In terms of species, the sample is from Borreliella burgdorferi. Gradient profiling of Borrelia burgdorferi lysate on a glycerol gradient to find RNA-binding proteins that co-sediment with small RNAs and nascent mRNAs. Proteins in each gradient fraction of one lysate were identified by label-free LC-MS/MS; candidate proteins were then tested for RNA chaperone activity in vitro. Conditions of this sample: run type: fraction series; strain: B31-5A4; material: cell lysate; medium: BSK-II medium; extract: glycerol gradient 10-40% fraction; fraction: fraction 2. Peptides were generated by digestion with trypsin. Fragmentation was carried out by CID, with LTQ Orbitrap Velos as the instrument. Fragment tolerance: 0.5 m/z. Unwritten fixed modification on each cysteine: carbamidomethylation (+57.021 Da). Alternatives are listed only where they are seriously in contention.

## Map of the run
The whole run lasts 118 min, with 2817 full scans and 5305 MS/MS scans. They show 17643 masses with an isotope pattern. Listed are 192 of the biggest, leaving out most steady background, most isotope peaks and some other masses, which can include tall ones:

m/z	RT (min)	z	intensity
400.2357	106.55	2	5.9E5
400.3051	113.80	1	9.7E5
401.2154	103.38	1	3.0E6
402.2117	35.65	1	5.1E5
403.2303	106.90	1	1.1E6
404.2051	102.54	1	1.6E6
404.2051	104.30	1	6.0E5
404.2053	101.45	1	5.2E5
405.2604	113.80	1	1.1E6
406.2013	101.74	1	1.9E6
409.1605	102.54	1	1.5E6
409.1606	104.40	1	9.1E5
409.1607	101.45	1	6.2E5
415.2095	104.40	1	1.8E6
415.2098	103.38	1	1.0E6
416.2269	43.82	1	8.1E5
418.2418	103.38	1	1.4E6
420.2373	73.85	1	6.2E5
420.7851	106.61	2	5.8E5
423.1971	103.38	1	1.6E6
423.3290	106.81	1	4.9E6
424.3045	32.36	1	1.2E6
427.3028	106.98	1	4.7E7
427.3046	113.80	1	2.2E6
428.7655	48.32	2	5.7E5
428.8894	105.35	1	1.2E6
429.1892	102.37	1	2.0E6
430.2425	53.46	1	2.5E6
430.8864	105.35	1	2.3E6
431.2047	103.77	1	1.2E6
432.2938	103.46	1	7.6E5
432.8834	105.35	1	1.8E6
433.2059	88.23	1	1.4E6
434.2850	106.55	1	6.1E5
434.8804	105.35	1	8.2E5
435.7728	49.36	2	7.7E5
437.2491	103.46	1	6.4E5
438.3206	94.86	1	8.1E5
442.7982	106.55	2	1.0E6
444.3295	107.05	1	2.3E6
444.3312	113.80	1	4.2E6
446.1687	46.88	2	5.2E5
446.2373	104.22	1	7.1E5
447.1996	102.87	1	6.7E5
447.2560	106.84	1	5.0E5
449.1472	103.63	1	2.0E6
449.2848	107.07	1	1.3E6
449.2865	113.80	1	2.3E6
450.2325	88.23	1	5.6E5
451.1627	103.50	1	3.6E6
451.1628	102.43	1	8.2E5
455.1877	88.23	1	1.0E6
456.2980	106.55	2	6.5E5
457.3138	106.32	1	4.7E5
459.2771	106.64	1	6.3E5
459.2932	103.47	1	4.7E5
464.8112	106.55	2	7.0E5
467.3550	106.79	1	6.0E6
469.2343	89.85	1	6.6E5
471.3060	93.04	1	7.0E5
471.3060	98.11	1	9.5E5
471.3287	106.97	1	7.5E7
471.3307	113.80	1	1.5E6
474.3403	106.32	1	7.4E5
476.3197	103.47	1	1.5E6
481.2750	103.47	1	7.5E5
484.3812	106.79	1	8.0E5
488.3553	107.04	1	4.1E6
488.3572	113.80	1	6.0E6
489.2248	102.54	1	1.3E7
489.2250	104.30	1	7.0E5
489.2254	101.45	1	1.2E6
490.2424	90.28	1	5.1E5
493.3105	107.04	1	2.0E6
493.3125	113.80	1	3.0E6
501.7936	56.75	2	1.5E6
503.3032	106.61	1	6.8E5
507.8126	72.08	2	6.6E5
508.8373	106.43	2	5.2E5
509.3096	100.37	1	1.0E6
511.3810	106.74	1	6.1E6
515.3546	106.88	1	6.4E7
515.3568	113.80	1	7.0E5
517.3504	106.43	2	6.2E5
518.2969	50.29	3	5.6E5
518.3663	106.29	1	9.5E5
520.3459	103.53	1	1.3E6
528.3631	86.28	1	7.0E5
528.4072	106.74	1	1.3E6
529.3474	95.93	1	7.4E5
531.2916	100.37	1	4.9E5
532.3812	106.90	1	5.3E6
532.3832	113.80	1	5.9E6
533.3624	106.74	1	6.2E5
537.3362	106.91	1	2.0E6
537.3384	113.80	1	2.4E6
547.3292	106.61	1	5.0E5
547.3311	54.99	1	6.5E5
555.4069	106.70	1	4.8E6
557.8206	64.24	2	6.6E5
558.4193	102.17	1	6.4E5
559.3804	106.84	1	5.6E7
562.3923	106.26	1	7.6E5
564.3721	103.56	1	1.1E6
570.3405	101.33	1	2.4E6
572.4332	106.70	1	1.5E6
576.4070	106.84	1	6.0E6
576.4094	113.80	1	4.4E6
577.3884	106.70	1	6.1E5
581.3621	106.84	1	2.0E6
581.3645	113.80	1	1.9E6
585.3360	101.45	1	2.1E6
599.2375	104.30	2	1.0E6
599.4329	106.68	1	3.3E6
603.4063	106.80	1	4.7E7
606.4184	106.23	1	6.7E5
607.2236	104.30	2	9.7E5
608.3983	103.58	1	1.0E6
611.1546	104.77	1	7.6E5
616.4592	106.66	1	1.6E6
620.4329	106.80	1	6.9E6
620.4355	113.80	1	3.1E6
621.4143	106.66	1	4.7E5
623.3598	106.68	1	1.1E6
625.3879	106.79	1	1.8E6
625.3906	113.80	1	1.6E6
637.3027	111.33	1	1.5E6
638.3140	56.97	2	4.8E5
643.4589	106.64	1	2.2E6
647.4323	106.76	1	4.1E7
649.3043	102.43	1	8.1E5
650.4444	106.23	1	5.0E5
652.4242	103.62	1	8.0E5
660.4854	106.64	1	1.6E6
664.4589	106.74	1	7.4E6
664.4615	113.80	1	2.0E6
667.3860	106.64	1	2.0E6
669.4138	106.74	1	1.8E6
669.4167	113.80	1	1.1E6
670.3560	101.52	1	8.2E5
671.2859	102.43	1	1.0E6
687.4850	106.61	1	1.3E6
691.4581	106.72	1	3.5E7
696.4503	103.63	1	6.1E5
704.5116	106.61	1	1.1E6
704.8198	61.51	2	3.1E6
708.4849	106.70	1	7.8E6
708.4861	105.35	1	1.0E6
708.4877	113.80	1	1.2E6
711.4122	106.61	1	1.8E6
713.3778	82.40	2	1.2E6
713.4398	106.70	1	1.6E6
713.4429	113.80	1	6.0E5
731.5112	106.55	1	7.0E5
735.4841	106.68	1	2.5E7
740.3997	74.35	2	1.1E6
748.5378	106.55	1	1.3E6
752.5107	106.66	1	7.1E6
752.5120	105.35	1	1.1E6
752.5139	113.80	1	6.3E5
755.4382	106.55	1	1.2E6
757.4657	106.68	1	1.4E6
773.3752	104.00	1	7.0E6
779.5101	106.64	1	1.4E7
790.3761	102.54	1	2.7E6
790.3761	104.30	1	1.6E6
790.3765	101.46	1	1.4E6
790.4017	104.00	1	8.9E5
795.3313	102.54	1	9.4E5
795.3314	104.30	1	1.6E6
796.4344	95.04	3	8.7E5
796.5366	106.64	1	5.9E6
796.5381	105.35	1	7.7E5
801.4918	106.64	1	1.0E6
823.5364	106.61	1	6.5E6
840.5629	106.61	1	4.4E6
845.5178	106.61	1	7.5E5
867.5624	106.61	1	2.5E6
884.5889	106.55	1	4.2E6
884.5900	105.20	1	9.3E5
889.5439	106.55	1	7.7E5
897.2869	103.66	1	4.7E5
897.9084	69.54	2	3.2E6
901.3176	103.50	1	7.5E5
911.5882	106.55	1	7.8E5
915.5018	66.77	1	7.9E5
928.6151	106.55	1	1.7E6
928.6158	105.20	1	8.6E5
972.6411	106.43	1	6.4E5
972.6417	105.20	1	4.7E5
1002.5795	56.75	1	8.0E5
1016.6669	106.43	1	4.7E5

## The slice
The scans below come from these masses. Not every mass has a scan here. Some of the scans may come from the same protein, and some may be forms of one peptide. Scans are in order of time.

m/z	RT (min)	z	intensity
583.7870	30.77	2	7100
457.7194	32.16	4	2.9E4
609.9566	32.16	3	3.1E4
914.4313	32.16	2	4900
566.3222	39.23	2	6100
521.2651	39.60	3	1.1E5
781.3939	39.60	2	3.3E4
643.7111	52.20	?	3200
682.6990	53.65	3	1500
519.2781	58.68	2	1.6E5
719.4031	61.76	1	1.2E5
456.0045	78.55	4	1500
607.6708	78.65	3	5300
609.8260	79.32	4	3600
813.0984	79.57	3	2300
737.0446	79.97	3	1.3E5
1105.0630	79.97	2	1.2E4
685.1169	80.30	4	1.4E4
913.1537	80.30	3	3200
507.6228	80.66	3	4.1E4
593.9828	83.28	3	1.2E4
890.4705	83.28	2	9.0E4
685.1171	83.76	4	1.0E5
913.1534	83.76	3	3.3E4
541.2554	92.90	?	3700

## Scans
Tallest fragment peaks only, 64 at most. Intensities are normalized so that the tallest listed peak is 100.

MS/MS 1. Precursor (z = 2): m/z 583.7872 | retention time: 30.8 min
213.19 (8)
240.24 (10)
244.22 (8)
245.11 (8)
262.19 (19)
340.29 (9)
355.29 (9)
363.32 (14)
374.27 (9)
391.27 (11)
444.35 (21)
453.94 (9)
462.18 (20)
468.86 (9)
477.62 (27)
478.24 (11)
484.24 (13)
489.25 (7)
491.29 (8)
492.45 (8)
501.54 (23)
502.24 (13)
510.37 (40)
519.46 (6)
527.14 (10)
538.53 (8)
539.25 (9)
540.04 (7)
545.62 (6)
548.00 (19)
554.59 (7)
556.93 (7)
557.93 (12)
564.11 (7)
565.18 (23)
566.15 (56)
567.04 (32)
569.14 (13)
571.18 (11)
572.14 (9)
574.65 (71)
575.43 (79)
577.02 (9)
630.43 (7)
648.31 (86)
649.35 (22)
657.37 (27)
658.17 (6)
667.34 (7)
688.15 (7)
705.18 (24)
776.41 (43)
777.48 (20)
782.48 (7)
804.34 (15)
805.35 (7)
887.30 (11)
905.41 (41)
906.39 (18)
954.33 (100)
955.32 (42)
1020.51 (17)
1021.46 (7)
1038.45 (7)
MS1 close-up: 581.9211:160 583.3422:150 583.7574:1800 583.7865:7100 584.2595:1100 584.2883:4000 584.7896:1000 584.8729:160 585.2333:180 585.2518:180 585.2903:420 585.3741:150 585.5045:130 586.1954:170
First choice: FNEKGEVSEK [probable, 95%]
Source protein: Outer surface protein A (ospA, P0CL66)
Matched peaks: 244.22 = b2-H2O, 262.19 = b2, 363.32 = y3, 374.27 = b3-NH3, 391.27 = b3, 444.35 = y8-H2O 2+ or y4-H2O, 462.18 = y4, 491.29 = a4, 502.24 = b4-NH3, 510.37 = y9 2+, 519.46 = b4, 574.65 = parent-H2O 2+, 630.43 = y6-H2O, 648.31 = y6, 649.35 = y6 isotope, 688.15 = b6-NH3, 705.18 = b6, 776.41 = y7, 777.48 = y7 isotope, 804.34 = b7, 805.35 = b7 isotope, 905.41 = y8, 906.39 = y8 isotope, 1020.51 = b9, 1021.46 = b9 isotope

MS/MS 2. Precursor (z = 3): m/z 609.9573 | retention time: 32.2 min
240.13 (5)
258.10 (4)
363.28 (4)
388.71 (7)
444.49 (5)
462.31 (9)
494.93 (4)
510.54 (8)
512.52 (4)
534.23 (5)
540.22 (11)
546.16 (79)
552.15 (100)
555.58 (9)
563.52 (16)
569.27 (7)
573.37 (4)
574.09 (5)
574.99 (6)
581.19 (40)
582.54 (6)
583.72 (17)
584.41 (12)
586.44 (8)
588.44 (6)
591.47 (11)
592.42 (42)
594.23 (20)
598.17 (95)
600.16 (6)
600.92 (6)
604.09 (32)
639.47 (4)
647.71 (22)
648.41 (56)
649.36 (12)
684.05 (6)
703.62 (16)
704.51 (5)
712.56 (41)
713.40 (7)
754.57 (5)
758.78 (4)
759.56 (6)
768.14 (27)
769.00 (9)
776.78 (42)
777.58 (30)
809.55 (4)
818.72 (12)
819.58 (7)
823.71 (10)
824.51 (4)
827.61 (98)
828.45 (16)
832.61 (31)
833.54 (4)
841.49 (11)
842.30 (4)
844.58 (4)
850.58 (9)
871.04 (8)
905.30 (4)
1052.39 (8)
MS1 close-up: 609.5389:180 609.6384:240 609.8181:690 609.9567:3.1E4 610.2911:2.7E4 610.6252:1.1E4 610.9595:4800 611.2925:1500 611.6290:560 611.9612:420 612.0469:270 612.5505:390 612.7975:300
Compared with scan 1, this peptide measures about 661.29 Da heavier. The peaks in common include scan 1's y3, y6 and y9 2+. Moved by the same mass: scan 1's b3 to 1052.39 (b9 here).
First choice: SSTEEKFNEKGEVSEK [secure, 99%]
Source protein: Outer surface protein A (ospA, P0CL66)
Matched peaks: 363.28 = y3, 462.31 = y4 or b8 2+, 510.54 = y9 2+, 534.23 = b5, 552.15 = y14 3+, 573.37 = y5-H2O, 581.19 = y15 3+, 583.72 = y10 2+, 591.47 = y5, 604.09 = parent-H2O 3+, 648.41 = y6, 649.36 = y6 isotope, 684.05 = b12 2+, 703.62 = y12-H2O 2+, 712.56 = y12 2+, 759.56 = y7-NH3, 768.14 = b14-H2O 2+ or y13-H2O 2+, 809.55 = b7, 818.72 = y14-H2O 2+, 827.61 = y14 2+, 832.61 = b15-H2O 2+, 841.49 = b15 2+, 871.04 = y15 2+, 1052.39 = b9

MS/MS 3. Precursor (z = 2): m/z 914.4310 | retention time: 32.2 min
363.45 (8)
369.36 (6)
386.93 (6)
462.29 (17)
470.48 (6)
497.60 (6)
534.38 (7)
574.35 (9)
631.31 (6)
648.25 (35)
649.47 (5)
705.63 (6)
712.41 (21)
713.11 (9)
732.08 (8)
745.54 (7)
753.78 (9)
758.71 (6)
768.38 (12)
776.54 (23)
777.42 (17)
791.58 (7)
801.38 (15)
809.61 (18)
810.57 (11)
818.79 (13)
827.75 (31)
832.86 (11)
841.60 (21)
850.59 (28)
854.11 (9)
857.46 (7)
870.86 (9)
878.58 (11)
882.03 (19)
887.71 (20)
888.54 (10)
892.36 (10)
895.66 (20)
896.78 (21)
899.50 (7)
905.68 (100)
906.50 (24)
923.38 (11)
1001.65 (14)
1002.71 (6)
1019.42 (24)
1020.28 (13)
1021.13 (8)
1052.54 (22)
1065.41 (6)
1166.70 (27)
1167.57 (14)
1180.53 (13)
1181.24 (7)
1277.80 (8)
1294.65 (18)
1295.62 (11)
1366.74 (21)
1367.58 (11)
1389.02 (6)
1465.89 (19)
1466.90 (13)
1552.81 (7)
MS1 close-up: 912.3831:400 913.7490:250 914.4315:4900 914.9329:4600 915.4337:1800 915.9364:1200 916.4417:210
Same neutral mass as scan 2, in a different charge state and at about the same time. Recurring here: scan 2's b5, b7, b9, b15 2+, y3, y12 2+ and y14 2+.
First choice: SSTEEKFNEKGEVSEK [secure, 99%]
Source protein: Outer surface protein A (ospA, P0CL66)
Matched peaks: 363.45 = y3, 462.29 = y4, 534.38 = b5, 574.35 = y5-NH3, 631.31 = y6-NH3, 648.25 = y6 or y11 2+, 712.41 = y12 2+, 758.71 = y7-H2O, 776.54 = y7, 791.58 = b7-H2O, 809.61 = b7, 810.57 = b7 isotope, 827.75 = y14 2+, 841.60 = b15 2+, 923.38 = b8, 1001.65 = y9-H2O, 1019.42 = y9, 1020.28 = y9 isotope, 1052.54 = b9, 1166.70 = y10, 1167.57 = y10 isotope, 1180.53 = b10, 1277.80 = y11-NH3, 1294.65 = y11, 1295.62 = y11 isotope, 1366.74 = b12, 1367.58 = b12 isotope, 1465.89 = b13, 1466.90 = b13 isotope

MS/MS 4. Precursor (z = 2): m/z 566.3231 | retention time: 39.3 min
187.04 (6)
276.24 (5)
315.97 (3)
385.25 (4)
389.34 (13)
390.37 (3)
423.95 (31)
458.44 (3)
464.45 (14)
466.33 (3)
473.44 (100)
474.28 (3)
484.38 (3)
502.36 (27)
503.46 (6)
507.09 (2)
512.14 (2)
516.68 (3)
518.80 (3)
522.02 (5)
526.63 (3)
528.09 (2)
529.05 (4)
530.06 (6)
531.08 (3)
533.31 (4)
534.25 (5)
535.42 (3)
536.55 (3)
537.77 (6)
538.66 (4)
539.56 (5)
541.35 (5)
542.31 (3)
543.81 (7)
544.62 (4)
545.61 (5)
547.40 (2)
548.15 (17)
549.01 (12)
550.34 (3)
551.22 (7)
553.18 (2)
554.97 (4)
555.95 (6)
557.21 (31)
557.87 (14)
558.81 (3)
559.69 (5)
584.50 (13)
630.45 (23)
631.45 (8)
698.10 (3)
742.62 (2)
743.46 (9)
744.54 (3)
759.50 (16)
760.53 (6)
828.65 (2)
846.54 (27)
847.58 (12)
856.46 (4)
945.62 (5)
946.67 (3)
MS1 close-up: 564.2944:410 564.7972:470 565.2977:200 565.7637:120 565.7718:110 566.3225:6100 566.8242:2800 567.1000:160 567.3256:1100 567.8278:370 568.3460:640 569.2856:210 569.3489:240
First choice: GEVSEKIITR [probable, 85%]; alternatively GEVSEKILTR [outside chance, 15%]
I/L variants: identical fragment masses.
Source protein: Outer surface protein A (ospA, P0CL66)
Matched peaks for the leading candidate: 187.04 = b2, 276.24 = y2, 389.34 = y3, 390.37 = y3 isotope, 423.95 = y7 2+, 464.45 = y8-H2O 2+, 473.44 = y8 2+, 502.36 = y4, 503.46 = y4 isotope, 557.21 = parent-H2O 2+, 630.45 = y5, 631.45 = y5 isotope, 743.46 = b7, 744.54 = b7 isotope, 759.50 = y6, 760.53 = y6 isotope, 846.54 = y7, 847.58 = y7 isotope, 856.46 = b8, 945.62 = y8, 946.67 = y8 isotope

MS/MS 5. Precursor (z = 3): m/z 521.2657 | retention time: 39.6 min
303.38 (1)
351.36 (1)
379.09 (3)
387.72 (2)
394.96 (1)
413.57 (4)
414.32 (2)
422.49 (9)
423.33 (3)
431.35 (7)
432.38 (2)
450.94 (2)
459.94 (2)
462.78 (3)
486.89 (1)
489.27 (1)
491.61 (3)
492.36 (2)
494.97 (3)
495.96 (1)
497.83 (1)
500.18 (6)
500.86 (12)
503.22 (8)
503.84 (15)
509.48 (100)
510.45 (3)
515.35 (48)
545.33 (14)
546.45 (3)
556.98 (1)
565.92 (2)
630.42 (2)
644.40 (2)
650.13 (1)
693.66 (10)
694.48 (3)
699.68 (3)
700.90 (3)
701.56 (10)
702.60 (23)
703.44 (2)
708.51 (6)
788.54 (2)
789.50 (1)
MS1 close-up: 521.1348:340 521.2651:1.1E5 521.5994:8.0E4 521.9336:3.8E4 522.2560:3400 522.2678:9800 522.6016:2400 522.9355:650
First choice: GTSDKNNGSGVLEGVK [secure, 99%]
Source protein: Outer surface protein A (ospA, P0CL66)
Matched peaks: 422.49 = b9-H2O 2+, 431.35 = b9 2+, 459.94 = b10 2+, 509.48 = b11 2+, 515.35 = parent-H2O 3+, 545.33 = y5, 546.45 = y5 isotope, 630.42 = b13 2+, 644.40 = y6, 693.66 = y14-H2O 2+, 701.56 = y7, 702.60 = y14 2+, 708.51 = b15 2+, 788.54 = y8, 789.50 = y8 isotope

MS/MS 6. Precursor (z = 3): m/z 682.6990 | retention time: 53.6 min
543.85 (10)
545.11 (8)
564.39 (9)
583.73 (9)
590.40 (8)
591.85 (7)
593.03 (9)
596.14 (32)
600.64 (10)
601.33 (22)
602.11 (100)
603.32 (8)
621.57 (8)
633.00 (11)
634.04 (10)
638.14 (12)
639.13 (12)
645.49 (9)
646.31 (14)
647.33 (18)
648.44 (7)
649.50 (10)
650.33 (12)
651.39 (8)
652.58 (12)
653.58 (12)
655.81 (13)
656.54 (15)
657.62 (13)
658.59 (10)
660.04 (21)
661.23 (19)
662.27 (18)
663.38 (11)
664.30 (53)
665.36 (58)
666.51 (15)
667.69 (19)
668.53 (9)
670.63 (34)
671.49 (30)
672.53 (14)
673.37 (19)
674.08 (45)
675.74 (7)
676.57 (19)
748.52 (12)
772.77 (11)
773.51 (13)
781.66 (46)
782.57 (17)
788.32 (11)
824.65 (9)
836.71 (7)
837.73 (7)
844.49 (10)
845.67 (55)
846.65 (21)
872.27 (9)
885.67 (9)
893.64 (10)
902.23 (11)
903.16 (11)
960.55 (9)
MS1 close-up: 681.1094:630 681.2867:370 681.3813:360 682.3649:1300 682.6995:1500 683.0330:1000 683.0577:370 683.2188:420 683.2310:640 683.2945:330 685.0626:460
Against scan 5, this peptide measures about 484.30 Da heavier. Shared peaks include scan 5's y5 and y8. Shifted by that mass, divided by the ion's charge: that scan's b9 2+ to 673.37 (b13 2+ here).
First choice: LELKGTSDKNN[Deamidated]GSGVLEGVK [favoured, 65%]; alternatively LELKGTSDKNNGSGVLEGVK at M+1 [outside chance, 20%]
The extra dalton could be deamidation or an isotope peak.
Source protein: Outer surface protein A (ospA, P0CL66)
Matched peaks for the leading candidate: 543.85 = b10 2+, 545.11 = y5, 602.11 = y12 2+ or y18 3+, 673.37 = b13 2+, 781.66 = y16 2+, 788.32 = y8, 844.49 = b8, 845.67 = y9, 846.65 = y9 isotope, 960.55 = y10

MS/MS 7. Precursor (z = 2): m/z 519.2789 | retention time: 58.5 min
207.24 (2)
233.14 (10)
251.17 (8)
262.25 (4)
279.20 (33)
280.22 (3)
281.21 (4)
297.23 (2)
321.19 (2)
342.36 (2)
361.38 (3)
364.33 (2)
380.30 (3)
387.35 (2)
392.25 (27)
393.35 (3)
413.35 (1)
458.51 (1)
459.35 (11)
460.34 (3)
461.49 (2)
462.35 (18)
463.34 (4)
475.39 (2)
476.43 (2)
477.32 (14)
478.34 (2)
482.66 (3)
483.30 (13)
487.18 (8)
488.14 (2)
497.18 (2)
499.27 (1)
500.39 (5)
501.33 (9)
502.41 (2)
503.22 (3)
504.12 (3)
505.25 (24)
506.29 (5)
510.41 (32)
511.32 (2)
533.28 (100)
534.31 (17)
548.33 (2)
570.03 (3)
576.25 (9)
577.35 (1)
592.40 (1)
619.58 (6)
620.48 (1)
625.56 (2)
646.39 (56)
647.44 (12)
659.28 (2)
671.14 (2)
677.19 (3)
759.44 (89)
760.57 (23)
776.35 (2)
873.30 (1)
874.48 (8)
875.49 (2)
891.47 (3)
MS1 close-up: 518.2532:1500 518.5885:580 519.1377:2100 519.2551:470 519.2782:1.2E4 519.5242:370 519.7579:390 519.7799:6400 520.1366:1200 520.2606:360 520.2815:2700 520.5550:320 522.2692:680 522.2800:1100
First choice: YDLIATVDK [secure, 99%]
Source protein: Outer surface protein A (ospA, P0CL66)
Matched peaks: 251.17 = a2, 262.25 = y2, 279.20 = b2, 364.33 = a3, 380.30 = y7 2+, 392.25 = b3, 393.35 = b3 isotope, 462.35 = y4, 463.34 = y4 isotope, 487.18 = b4-H2O, 488.14 = b4-H2O isotope, 505.25 = b4, 506.29 = b4 isotope, 510.41 = parent-H2O 2+, 533.28 = y5, 534.31 = y5 isotope, 576.25 = b5, 577.35 = b5 isotope, 646.39 = y6, 647.44 = y6 isotope, 759.44 = y7, 760.57 = y7 isotope, 874.48 = y8, 875.49 = y8 isotope, 891.47 = b8

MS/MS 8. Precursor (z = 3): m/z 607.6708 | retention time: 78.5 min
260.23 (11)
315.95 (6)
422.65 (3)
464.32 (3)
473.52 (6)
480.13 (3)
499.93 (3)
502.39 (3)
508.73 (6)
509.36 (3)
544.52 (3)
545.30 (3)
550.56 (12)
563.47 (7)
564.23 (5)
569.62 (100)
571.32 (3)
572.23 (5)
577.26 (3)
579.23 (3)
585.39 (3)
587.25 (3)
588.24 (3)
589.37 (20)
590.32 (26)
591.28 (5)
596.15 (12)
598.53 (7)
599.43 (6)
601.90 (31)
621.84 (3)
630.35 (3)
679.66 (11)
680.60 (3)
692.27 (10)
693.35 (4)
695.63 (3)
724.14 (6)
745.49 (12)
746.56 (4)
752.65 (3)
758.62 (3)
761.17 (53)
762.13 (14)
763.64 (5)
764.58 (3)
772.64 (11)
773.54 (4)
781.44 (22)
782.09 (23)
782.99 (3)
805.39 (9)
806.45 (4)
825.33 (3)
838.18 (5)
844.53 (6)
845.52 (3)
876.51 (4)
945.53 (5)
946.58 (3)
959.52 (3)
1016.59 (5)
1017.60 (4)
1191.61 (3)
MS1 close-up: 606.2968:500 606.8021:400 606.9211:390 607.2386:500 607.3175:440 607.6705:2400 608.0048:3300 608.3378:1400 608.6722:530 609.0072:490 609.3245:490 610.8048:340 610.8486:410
First choice: DGKYDLIATVDKLELK [secure, 99%]
Source protein: Outer surface protein A (ospA, P0CL66)
Matched peaks: 260.23 = y2, 473.52 = y8 2+, 502.39 = y4, 508.73 = y9 2+, 550.56 = y14 3+, 569.62 = y15 3+, 579.23 = b5, 596.15 = b11 2+, 601.90 = parent-H2O 3+, 621.84 = y11 2+, 630.35 = y5, 679.66 = y12 2+, 692.27 = b6, 693.35 = b6 isotope, 745.49 = y6, 746.56 = y6 isotope, 761.17 = y13 2+, 772.64 = b14-H2O 2+, 781.44 = b14 2+, 805.39 = b7, 806.45 = b7 isotope, 844.53 = y7, 845.52 = y7 isotope, 876.51 = b8, 945.53 = y8, 946.58 = y8 isotope, 959.52 = b9-H2O, 1016.59 = y9, 1017.60 = y9 isotope, 1191.61 = b11

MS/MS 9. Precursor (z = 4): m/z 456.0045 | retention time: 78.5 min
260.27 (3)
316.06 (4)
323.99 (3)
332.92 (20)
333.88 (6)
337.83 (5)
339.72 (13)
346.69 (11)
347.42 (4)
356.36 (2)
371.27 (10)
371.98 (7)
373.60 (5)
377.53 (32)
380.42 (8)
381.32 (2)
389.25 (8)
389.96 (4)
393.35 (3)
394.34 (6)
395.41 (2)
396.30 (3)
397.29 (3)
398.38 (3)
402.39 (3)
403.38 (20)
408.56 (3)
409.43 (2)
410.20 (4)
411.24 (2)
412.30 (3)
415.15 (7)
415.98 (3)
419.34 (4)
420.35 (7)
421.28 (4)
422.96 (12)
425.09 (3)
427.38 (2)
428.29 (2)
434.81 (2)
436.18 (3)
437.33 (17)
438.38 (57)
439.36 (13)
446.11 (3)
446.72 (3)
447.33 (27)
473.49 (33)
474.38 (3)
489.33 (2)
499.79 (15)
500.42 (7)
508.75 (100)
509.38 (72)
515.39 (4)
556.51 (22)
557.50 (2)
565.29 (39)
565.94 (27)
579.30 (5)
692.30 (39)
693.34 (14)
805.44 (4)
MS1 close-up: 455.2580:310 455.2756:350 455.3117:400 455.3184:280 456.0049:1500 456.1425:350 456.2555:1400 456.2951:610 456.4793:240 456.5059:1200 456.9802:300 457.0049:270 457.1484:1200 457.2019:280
The same neutral mass as scan 8, at another charge and at about the same time. Recurring here: scan 8's b5, b6, b7, y2, y8 2+ and y9 2+.
First choice: DGKYDLIATVDKLELK [secure, 99%]
Source protein: Outer surface protein A (ospA, P0CL66)
Matched peaks: 260.27 = y2, 339.72 = y9 3+, 346.69 = b6 2+, 371.27 = y3-H2O, 377.53 = y10 3+, 389.25 = y3, 403.38 = b7 2+, 422.96 = y7 2+, 447.33 = b4-NH3 or y12-H2O 3+, 473.49 = y8 2+, 499.79 = y9-H2O 2+, 508.75 = y9 2+, 556.51 = y10-H2O 2+, 565.29 = y10 2+, 579.30 = b5, 692.30 = b6, 693.34 = b6 isotope, 805.44 = b7

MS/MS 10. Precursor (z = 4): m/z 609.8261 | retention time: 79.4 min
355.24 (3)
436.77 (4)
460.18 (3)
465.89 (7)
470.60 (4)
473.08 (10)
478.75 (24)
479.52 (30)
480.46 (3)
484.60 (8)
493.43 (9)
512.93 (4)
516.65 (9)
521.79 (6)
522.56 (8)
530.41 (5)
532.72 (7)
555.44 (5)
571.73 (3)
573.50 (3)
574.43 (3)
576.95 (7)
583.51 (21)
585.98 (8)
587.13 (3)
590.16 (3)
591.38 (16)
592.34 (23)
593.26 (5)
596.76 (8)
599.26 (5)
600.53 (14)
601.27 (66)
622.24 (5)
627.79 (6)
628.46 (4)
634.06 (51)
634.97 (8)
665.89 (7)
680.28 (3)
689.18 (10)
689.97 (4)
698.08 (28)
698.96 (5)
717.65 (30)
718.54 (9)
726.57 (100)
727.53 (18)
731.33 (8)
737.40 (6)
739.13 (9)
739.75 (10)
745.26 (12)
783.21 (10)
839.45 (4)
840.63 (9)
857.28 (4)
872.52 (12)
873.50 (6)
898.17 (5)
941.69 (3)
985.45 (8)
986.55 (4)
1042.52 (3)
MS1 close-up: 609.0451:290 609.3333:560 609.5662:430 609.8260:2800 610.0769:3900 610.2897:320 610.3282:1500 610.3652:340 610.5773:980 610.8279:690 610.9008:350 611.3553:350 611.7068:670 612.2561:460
First choice: VKLTISDDLGQTTLEVFKEDGK [secure, 98%]
Source protein: Outer surface protein A (ospA, P0CL66)
Matched peaks: 493.43 = b9 2+, 522.56 = y14 3+, 555.44 = b5, 583.51 = y10 2+, 585.98 = b11 2+, 634.06 = y11 2+, 698.08 = y12 2+, 726.57 = y13 2+, 745.26 = b20 3+, 783.21 = y14 2+, 840.63 = y15 2+, 872.52 = b8, 873.50 = b8 isotope, 898.17 = y16 2+, 941.69 = y17 2+, 985.45 = b9, 986.55 = b9 isotope, 1042.52 = b10

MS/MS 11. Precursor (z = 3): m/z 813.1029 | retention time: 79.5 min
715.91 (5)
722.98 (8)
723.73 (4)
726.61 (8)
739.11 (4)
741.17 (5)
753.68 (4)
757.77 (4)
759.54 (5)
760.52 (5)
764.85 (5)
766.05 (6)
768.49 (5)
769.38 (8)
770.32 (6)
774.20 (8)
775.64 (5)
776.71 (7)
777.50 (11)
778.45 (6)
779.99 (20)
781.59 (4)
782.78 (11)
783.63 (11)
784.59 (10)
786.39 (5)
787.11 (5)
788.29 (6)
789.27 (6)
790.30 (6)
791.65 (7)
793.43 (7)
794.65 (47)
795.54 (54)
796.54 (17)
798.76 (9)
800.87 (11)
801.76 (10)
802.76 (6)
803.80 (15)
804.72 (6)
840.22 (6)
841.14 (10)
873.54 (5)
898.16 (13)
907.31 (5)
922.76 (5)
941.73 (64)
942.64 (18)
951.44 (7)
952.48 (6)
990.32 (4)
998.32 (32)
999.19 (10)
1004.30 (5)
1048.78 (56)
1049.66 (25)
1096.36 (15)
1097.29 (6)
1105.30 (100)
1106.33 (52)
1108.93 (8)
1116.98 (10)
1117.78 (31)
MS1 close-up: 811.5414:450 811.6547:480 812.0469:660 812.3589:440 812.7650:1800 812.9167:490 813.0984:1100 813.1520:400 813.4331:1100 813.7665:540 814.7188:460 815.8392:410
First choice: VKLTISDDLGQTTLEVFKEDGK at M+1 [secure, 98%]
Source protein: Outer surface protein A (ospA, P0CL66)
Matched peaks: 779.99 = y21 3+, 782.78 = y14 2+, 898.16 = y16 2+, 941.73 = y17 2+, 951.44 = y8, 998.32 = y18 2+, 1048.78 = y19 2+, 1105.30 = y20 2+, 1116.98 = b20 2+

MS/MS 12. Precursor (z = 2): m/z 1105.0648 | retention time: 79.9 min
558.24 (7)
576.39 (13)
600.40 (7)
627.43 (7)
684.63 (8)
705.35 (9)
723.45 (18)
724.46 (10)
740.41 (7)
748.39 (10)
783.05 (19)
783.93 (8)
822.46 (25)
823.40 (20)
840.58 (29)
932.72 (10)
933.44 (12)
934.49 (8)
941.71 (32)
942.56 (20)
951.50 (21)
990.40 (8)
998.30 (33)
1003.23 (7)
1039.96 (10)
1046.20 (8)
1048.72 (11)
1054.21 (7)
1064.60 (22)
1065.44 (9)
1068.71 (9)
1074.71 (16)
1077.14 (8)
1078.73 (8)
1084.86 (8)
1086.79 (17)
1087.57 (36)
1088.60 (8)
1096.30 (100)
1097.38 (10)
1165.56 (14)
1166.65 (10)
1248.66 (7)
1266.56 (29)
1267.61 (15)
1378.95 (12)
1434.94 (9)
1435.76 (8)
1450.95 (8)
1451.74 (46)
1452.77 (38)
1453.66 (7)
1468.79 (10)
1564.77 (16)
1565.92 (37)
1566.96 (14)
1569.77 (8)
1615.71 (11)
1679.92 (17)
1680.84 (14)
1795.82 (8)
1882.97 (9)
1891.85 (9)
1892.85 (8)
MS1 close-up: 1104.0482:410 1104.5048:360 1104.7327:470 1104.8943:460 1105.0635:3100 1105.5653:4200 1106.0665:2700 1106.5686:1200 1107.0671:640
Relative to scan 10, the neutral mass is about 227.16 Da lighter. Shared peaks include scan 10's y14 2+, y15 2+ and y17 2+.
First choice: LTISDDLGQTTLEVFKEDGK [secure, 99%]
Source protein: Outer surface protein A (ospA, P0CL66)
Matched peaks: 558.24 = y5-H2O, 576.39 = y5, 627.43 = b6-H2O, 705.35 = y6-H2O, 723.45 = y6, 724.46 = y6 isotope, 740.41 = b7-H2O, 783.05 = y14 2+, 822.46 = y7, 840.58 = y15 2+, 933.44 = y8-H2O, 941.71 = y17 2+, 951.50 = y8, 998.30 = y18 2+, 1048.72 = y19 2+, 1064.60 = y9, 1065.44 = y9 isotope, 1096.30 = parent-H2O 2+, 1165.56 = y10, 1166.65 = y10 isotope, 1248.66 = y11-H2O, 1266.56 = y11, 1267.61 = y11 isotope, 1451.74 = y13, 1452.77 = y13 isotope, 1468.79 = b14-H2O, 1564.77 = y14, 1615.71 = b15-H2O, 1679.92 = y15, 1680.84 = y15 isotope

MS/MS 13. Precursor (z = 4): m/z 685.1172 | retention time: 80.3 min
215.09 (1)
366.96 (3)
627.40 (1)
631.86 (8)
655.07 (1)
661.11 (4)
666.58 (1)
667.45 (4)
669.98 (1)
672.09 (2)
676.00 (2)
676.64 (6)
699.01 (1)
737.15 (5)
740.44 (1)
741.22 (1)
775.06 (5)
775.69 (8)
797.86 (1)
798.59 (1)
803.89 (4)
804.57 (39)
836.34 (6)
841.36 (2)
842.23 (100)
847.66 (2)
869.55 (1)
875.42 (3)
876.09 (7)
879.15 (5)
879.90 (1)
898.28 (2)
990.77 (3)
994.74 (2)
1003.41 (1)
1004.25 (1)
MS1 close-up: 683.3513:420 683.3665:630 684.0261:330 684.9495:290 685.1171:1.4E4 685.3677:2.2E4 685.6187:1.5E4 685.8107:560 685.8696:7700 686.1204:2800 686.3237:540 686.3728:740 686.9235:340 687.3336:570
First choice: LTISDDLGQTTLEVFKEDGKTLVSK [probable, 90%]
Source protein: Outer surface protein A (ospA, P0CL66)
Matched peaks: 366.96 = y7 2+, 804.57 = y22 3+, 842.23 = y23 3+, 990.77 = y18 2+

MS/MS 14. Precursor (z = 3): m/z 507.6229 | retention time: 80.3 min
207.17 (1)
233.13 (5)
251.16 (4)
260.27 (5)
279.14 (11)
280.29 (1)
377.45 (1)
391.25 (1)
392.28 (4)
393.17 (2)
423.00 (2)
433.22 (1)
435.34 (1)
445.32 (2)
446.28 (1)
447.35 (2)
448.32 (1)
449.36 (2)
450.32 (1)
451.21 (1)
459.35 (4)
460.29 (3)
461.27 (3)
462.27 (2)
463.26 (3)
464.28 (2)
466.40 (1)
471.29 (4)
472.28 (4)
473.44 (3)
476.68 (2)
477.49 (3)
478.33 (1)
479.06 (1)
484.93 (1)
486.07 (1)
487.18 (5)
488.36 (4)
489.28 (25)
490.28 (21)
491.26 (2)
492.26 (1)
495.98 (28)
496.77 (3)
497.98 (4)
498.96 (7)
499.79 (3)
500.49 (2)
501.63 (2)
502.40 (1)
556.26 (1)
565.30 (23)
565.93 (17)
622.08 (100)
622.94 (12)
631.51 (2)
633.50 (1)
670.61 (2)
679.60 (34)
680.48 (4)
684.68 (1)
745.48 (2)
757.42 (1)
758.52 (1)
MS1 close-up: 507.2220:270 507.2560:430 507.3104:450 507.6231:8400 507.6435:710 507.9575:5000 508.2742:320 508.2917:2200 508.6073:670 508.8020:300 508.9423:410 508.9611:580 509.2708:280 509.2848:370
Relative to scan 9, the neutral mass is about 300.14 Da lighter. Shared peaks include scan 9's y2, y7 2+ and y10 2+. Shifted by that mass: that scan's b5 to 279.14 (b2 here), b6 to 392.28 (b3 here).
First choice: YDLIATVDKLELK [secure, 99%]
Source protein: Outer surface protein A (ospA, P0CL66)
Matched peaks: 251.16 = a2, 260.27 = y2, 279.14 = b2, 392.28 = b3, 393.17 = b3 isotope, 423.00 = y7 2+, 565.30 = y10 2+, 622.08 = y11 2+, 631.51 = b11 2+, 679.60 = y12 2+

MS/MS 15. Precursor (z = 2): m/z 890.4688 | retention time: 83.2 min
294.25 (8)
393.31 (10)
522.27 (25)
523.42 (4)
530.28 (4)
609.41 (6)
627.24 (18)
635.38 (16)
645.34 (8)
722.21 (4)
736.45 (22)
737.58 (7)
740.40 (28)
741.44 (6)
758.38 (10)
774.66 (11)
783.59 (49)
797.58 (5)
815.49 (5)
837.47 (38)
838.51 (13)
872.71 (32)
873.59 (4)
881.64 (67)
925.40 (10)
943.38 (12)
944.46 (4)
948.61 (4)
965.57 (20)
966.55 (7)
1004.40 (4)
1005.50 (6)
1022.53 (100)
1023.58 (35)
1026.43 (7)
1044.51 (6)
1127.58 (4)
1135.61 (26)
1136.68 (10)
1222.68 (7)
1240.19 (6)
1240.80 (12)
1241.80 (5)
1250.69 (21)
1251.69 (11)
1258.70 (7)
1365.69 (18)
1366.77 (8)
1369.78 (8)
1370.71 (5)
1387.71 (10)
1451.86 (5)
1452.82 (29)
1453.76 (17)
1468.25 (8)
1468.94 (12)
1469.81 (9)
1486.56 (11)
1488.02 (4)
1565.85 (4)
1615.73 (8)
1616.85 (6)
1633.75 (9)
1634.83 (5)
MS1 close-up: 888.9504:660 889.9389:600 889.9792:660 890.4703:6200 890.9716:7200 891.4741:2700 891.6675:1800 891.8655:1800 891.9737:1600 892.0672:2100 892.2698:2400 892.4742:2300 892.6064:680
Against scan 12, this peptide measures about 429.19 Da lighter. Moved by the same mass: scan 12's y6 to 294.25 (y2 here), y7 to 393.31 (y3 here), y8 to 522.27 (y4 here), y9 to 635.38 (y5 here), y10 to 736.45 (y6 here).
First choice: LTISDDLGQTTLEVFK [secure, 99%]
Source protein: Outer surface protein A (ospA, P0CL66)
Matched peaks: 294.25 = y2, 393.31 = y3, 522.27 = y4, 523.42 = y4 isotope, 530.28 = b5, 627.24 = b6-H2O, 635.38 = y5, 645.34 = b6, 736.45 = y6, 737.58 = y6 isotope, 740.40 = b7-H2O, 741.44 = b7-H2O isotope, 758.38 = b7, 783.59 = y14 2+, 815.49 = b8, 837.47 = y7, 838.51 = y7 isotope, 881.64 = parent-H2O 2+, 925.40 = b9-H2O, 943.38 = b9, 944.46 = b9 isotope, 948.61 = y8-NH3, 965.57 = y8, 966.55 = y8 isotope, 1004.40 = y9-H2O, 1005.50 = y9-NH3, 1022.53 = y9, 1023.58 = y9 isotope, 1026.43 = b10-H2O, 1044.51 = b10, 1127.58 = b11-H2O, 1135.61 = y10, 1136.68 = y10 isotope, 1250.69 = y11, 1251.69 = y11 isotope, 1258.70 = b12, 1365.69 = y12, 1366.77 = y12 isotope, 1369.78 = b13-H2O, 1387.71 = b13, 1452.82 = y13, 1453.76 = y13 isotope, 1565.85 = y14, 1615.73 = b15-H2O, 1633.75 = b15, 1634.83 = b15 isotope

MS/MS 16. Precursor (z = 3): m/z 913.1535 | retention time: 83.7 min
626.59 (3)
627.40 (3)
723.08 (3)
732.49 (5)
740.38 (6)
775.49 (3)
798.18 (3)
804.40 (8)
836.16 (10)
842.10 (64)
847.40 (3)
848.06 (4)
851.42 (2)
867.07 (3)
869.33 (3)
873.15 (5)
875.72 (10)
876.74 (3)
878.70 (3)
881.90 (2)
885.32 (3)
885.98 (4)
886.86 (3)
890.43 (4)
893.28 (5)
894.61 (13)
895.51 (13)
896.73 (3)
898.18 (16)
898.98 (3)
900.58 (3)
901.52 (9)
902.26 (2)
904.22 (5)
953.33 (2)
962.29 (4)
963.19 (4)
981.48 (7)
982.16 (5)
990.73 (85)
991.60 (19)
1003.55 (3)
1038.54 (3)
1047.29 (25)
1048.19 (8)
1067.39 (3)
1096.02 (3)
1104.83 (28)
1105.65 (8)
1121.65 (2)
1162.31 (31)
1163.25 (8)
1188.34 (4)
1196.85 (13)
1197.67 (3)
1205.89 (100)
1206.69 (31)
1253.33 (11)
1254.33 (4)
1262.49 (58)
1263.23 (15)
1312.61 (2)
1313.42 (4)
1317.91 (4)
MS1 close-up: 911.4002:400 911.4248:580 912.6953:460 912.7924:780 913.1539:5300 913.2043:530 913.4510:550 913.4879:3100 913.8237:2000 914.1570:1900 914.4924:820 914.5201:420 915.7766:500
Compared with scan 12, the neutral mass is about 528.32 Da heavier. Moved by the same mass, divided by the ion's charge: that scan's y14 2+ to 1047.29 (y19 2+ here), y17 2+ to 1205.89 (y22 2+ here), y18 2+ to 1262.49 (y23 2+ here).
First choice: LTISDDLGQTTLEVFKEDGKTLVSK [secure, 99%]
Source protein: Outer surface protein A (ospA, P0CL66)
Matched peaks: 732.49 = y7, 842.10 = y23 3+, 875.72 = y24 3+, 898.18 = y16 2+, 990.73 = y18 2+, 1003.55 = b18 2+, 1047.29 = y19 2+, 1104.83 = y20 2+ or y10, 1162.31 = y21 2+, 1196.85 = y22-H2O 2+, 1205.89 = y22 2+, 1262.49 = y23 2+

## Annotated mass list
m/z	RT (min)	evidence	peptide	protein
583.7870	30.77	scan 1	FNEKGEVSEK	ospA
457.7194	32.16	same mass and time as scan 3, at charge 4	SSTEEKFNEKGEVSEK	ospA
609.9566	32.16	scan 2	SSTEEKFNEKGEVSEK	ospA
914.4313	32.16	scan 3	SSTEEKFNEKGEVSEK	ospA
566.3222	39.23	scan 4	GEVSEKIITR	ospA
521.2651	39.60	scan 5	GTSDKNNGSGVLEGVK	ospA
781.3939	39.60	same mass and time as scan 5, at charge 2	GTSDKNNGSGVLEGVK	ospA
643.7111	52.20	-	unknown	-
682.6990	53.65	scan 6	LELKGTSDKNN[Deamidated]GSGVLEGVK (uncertain)	ospA
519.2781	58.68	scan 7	YDLIATVDK	ospA
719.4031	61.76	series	probably an ethoxylated polymer, one of a series with steps of C2H4O	-
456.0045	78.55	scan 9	DGKYDLIATVDKLELK	ospA
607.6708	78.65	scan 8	DGKYDLIATVDKLELK	ospA
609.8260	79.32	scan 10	VKLTISDDLGQTTLEVFKEDGK	ospA
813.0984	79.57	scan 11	VKLTISDDLGQTTLEVFKEDGK at M+1	ospA
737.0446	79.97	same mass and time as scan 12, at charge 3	LTISDDLGQTTLEVFKEDGK	ospA
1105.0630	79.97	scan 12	LTISDDLGQTTLEVFKEDGK	ospA
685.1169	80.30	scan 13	LTISDDLGQTTLEVFKEDGKTLVSK	ospA
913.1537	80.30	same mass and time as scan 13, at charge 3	LTISDDLGQTTLEVFKEDGKTLVSK	ospA
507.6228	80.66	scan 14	YDLIATVDKLELK	ospA
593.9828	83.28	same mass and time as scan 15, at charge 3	LTISDDLGQTTLEVFK	ospA
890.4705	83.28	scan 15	LTISDDLGQTTLEVFK	ospA
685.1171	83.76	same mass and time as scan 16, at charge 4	LTISDDLGQTTLEVFKEDGKTLVSK	ospA
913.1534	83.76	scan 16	LTISDDLGQTTLEVFKEDGKTLVSK	ospA
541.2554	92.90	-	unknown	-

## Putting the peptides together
- Scans 1, 2, 3, 4, 5, 6, 7, 8, 9, 10, 11, 12, 13, 14, 15 and 16: 12 peptides of Outer surface protein A (ospA, P0CL66). These scans cover residues 49-80, 86-112 and 120-139 of its 273 residues.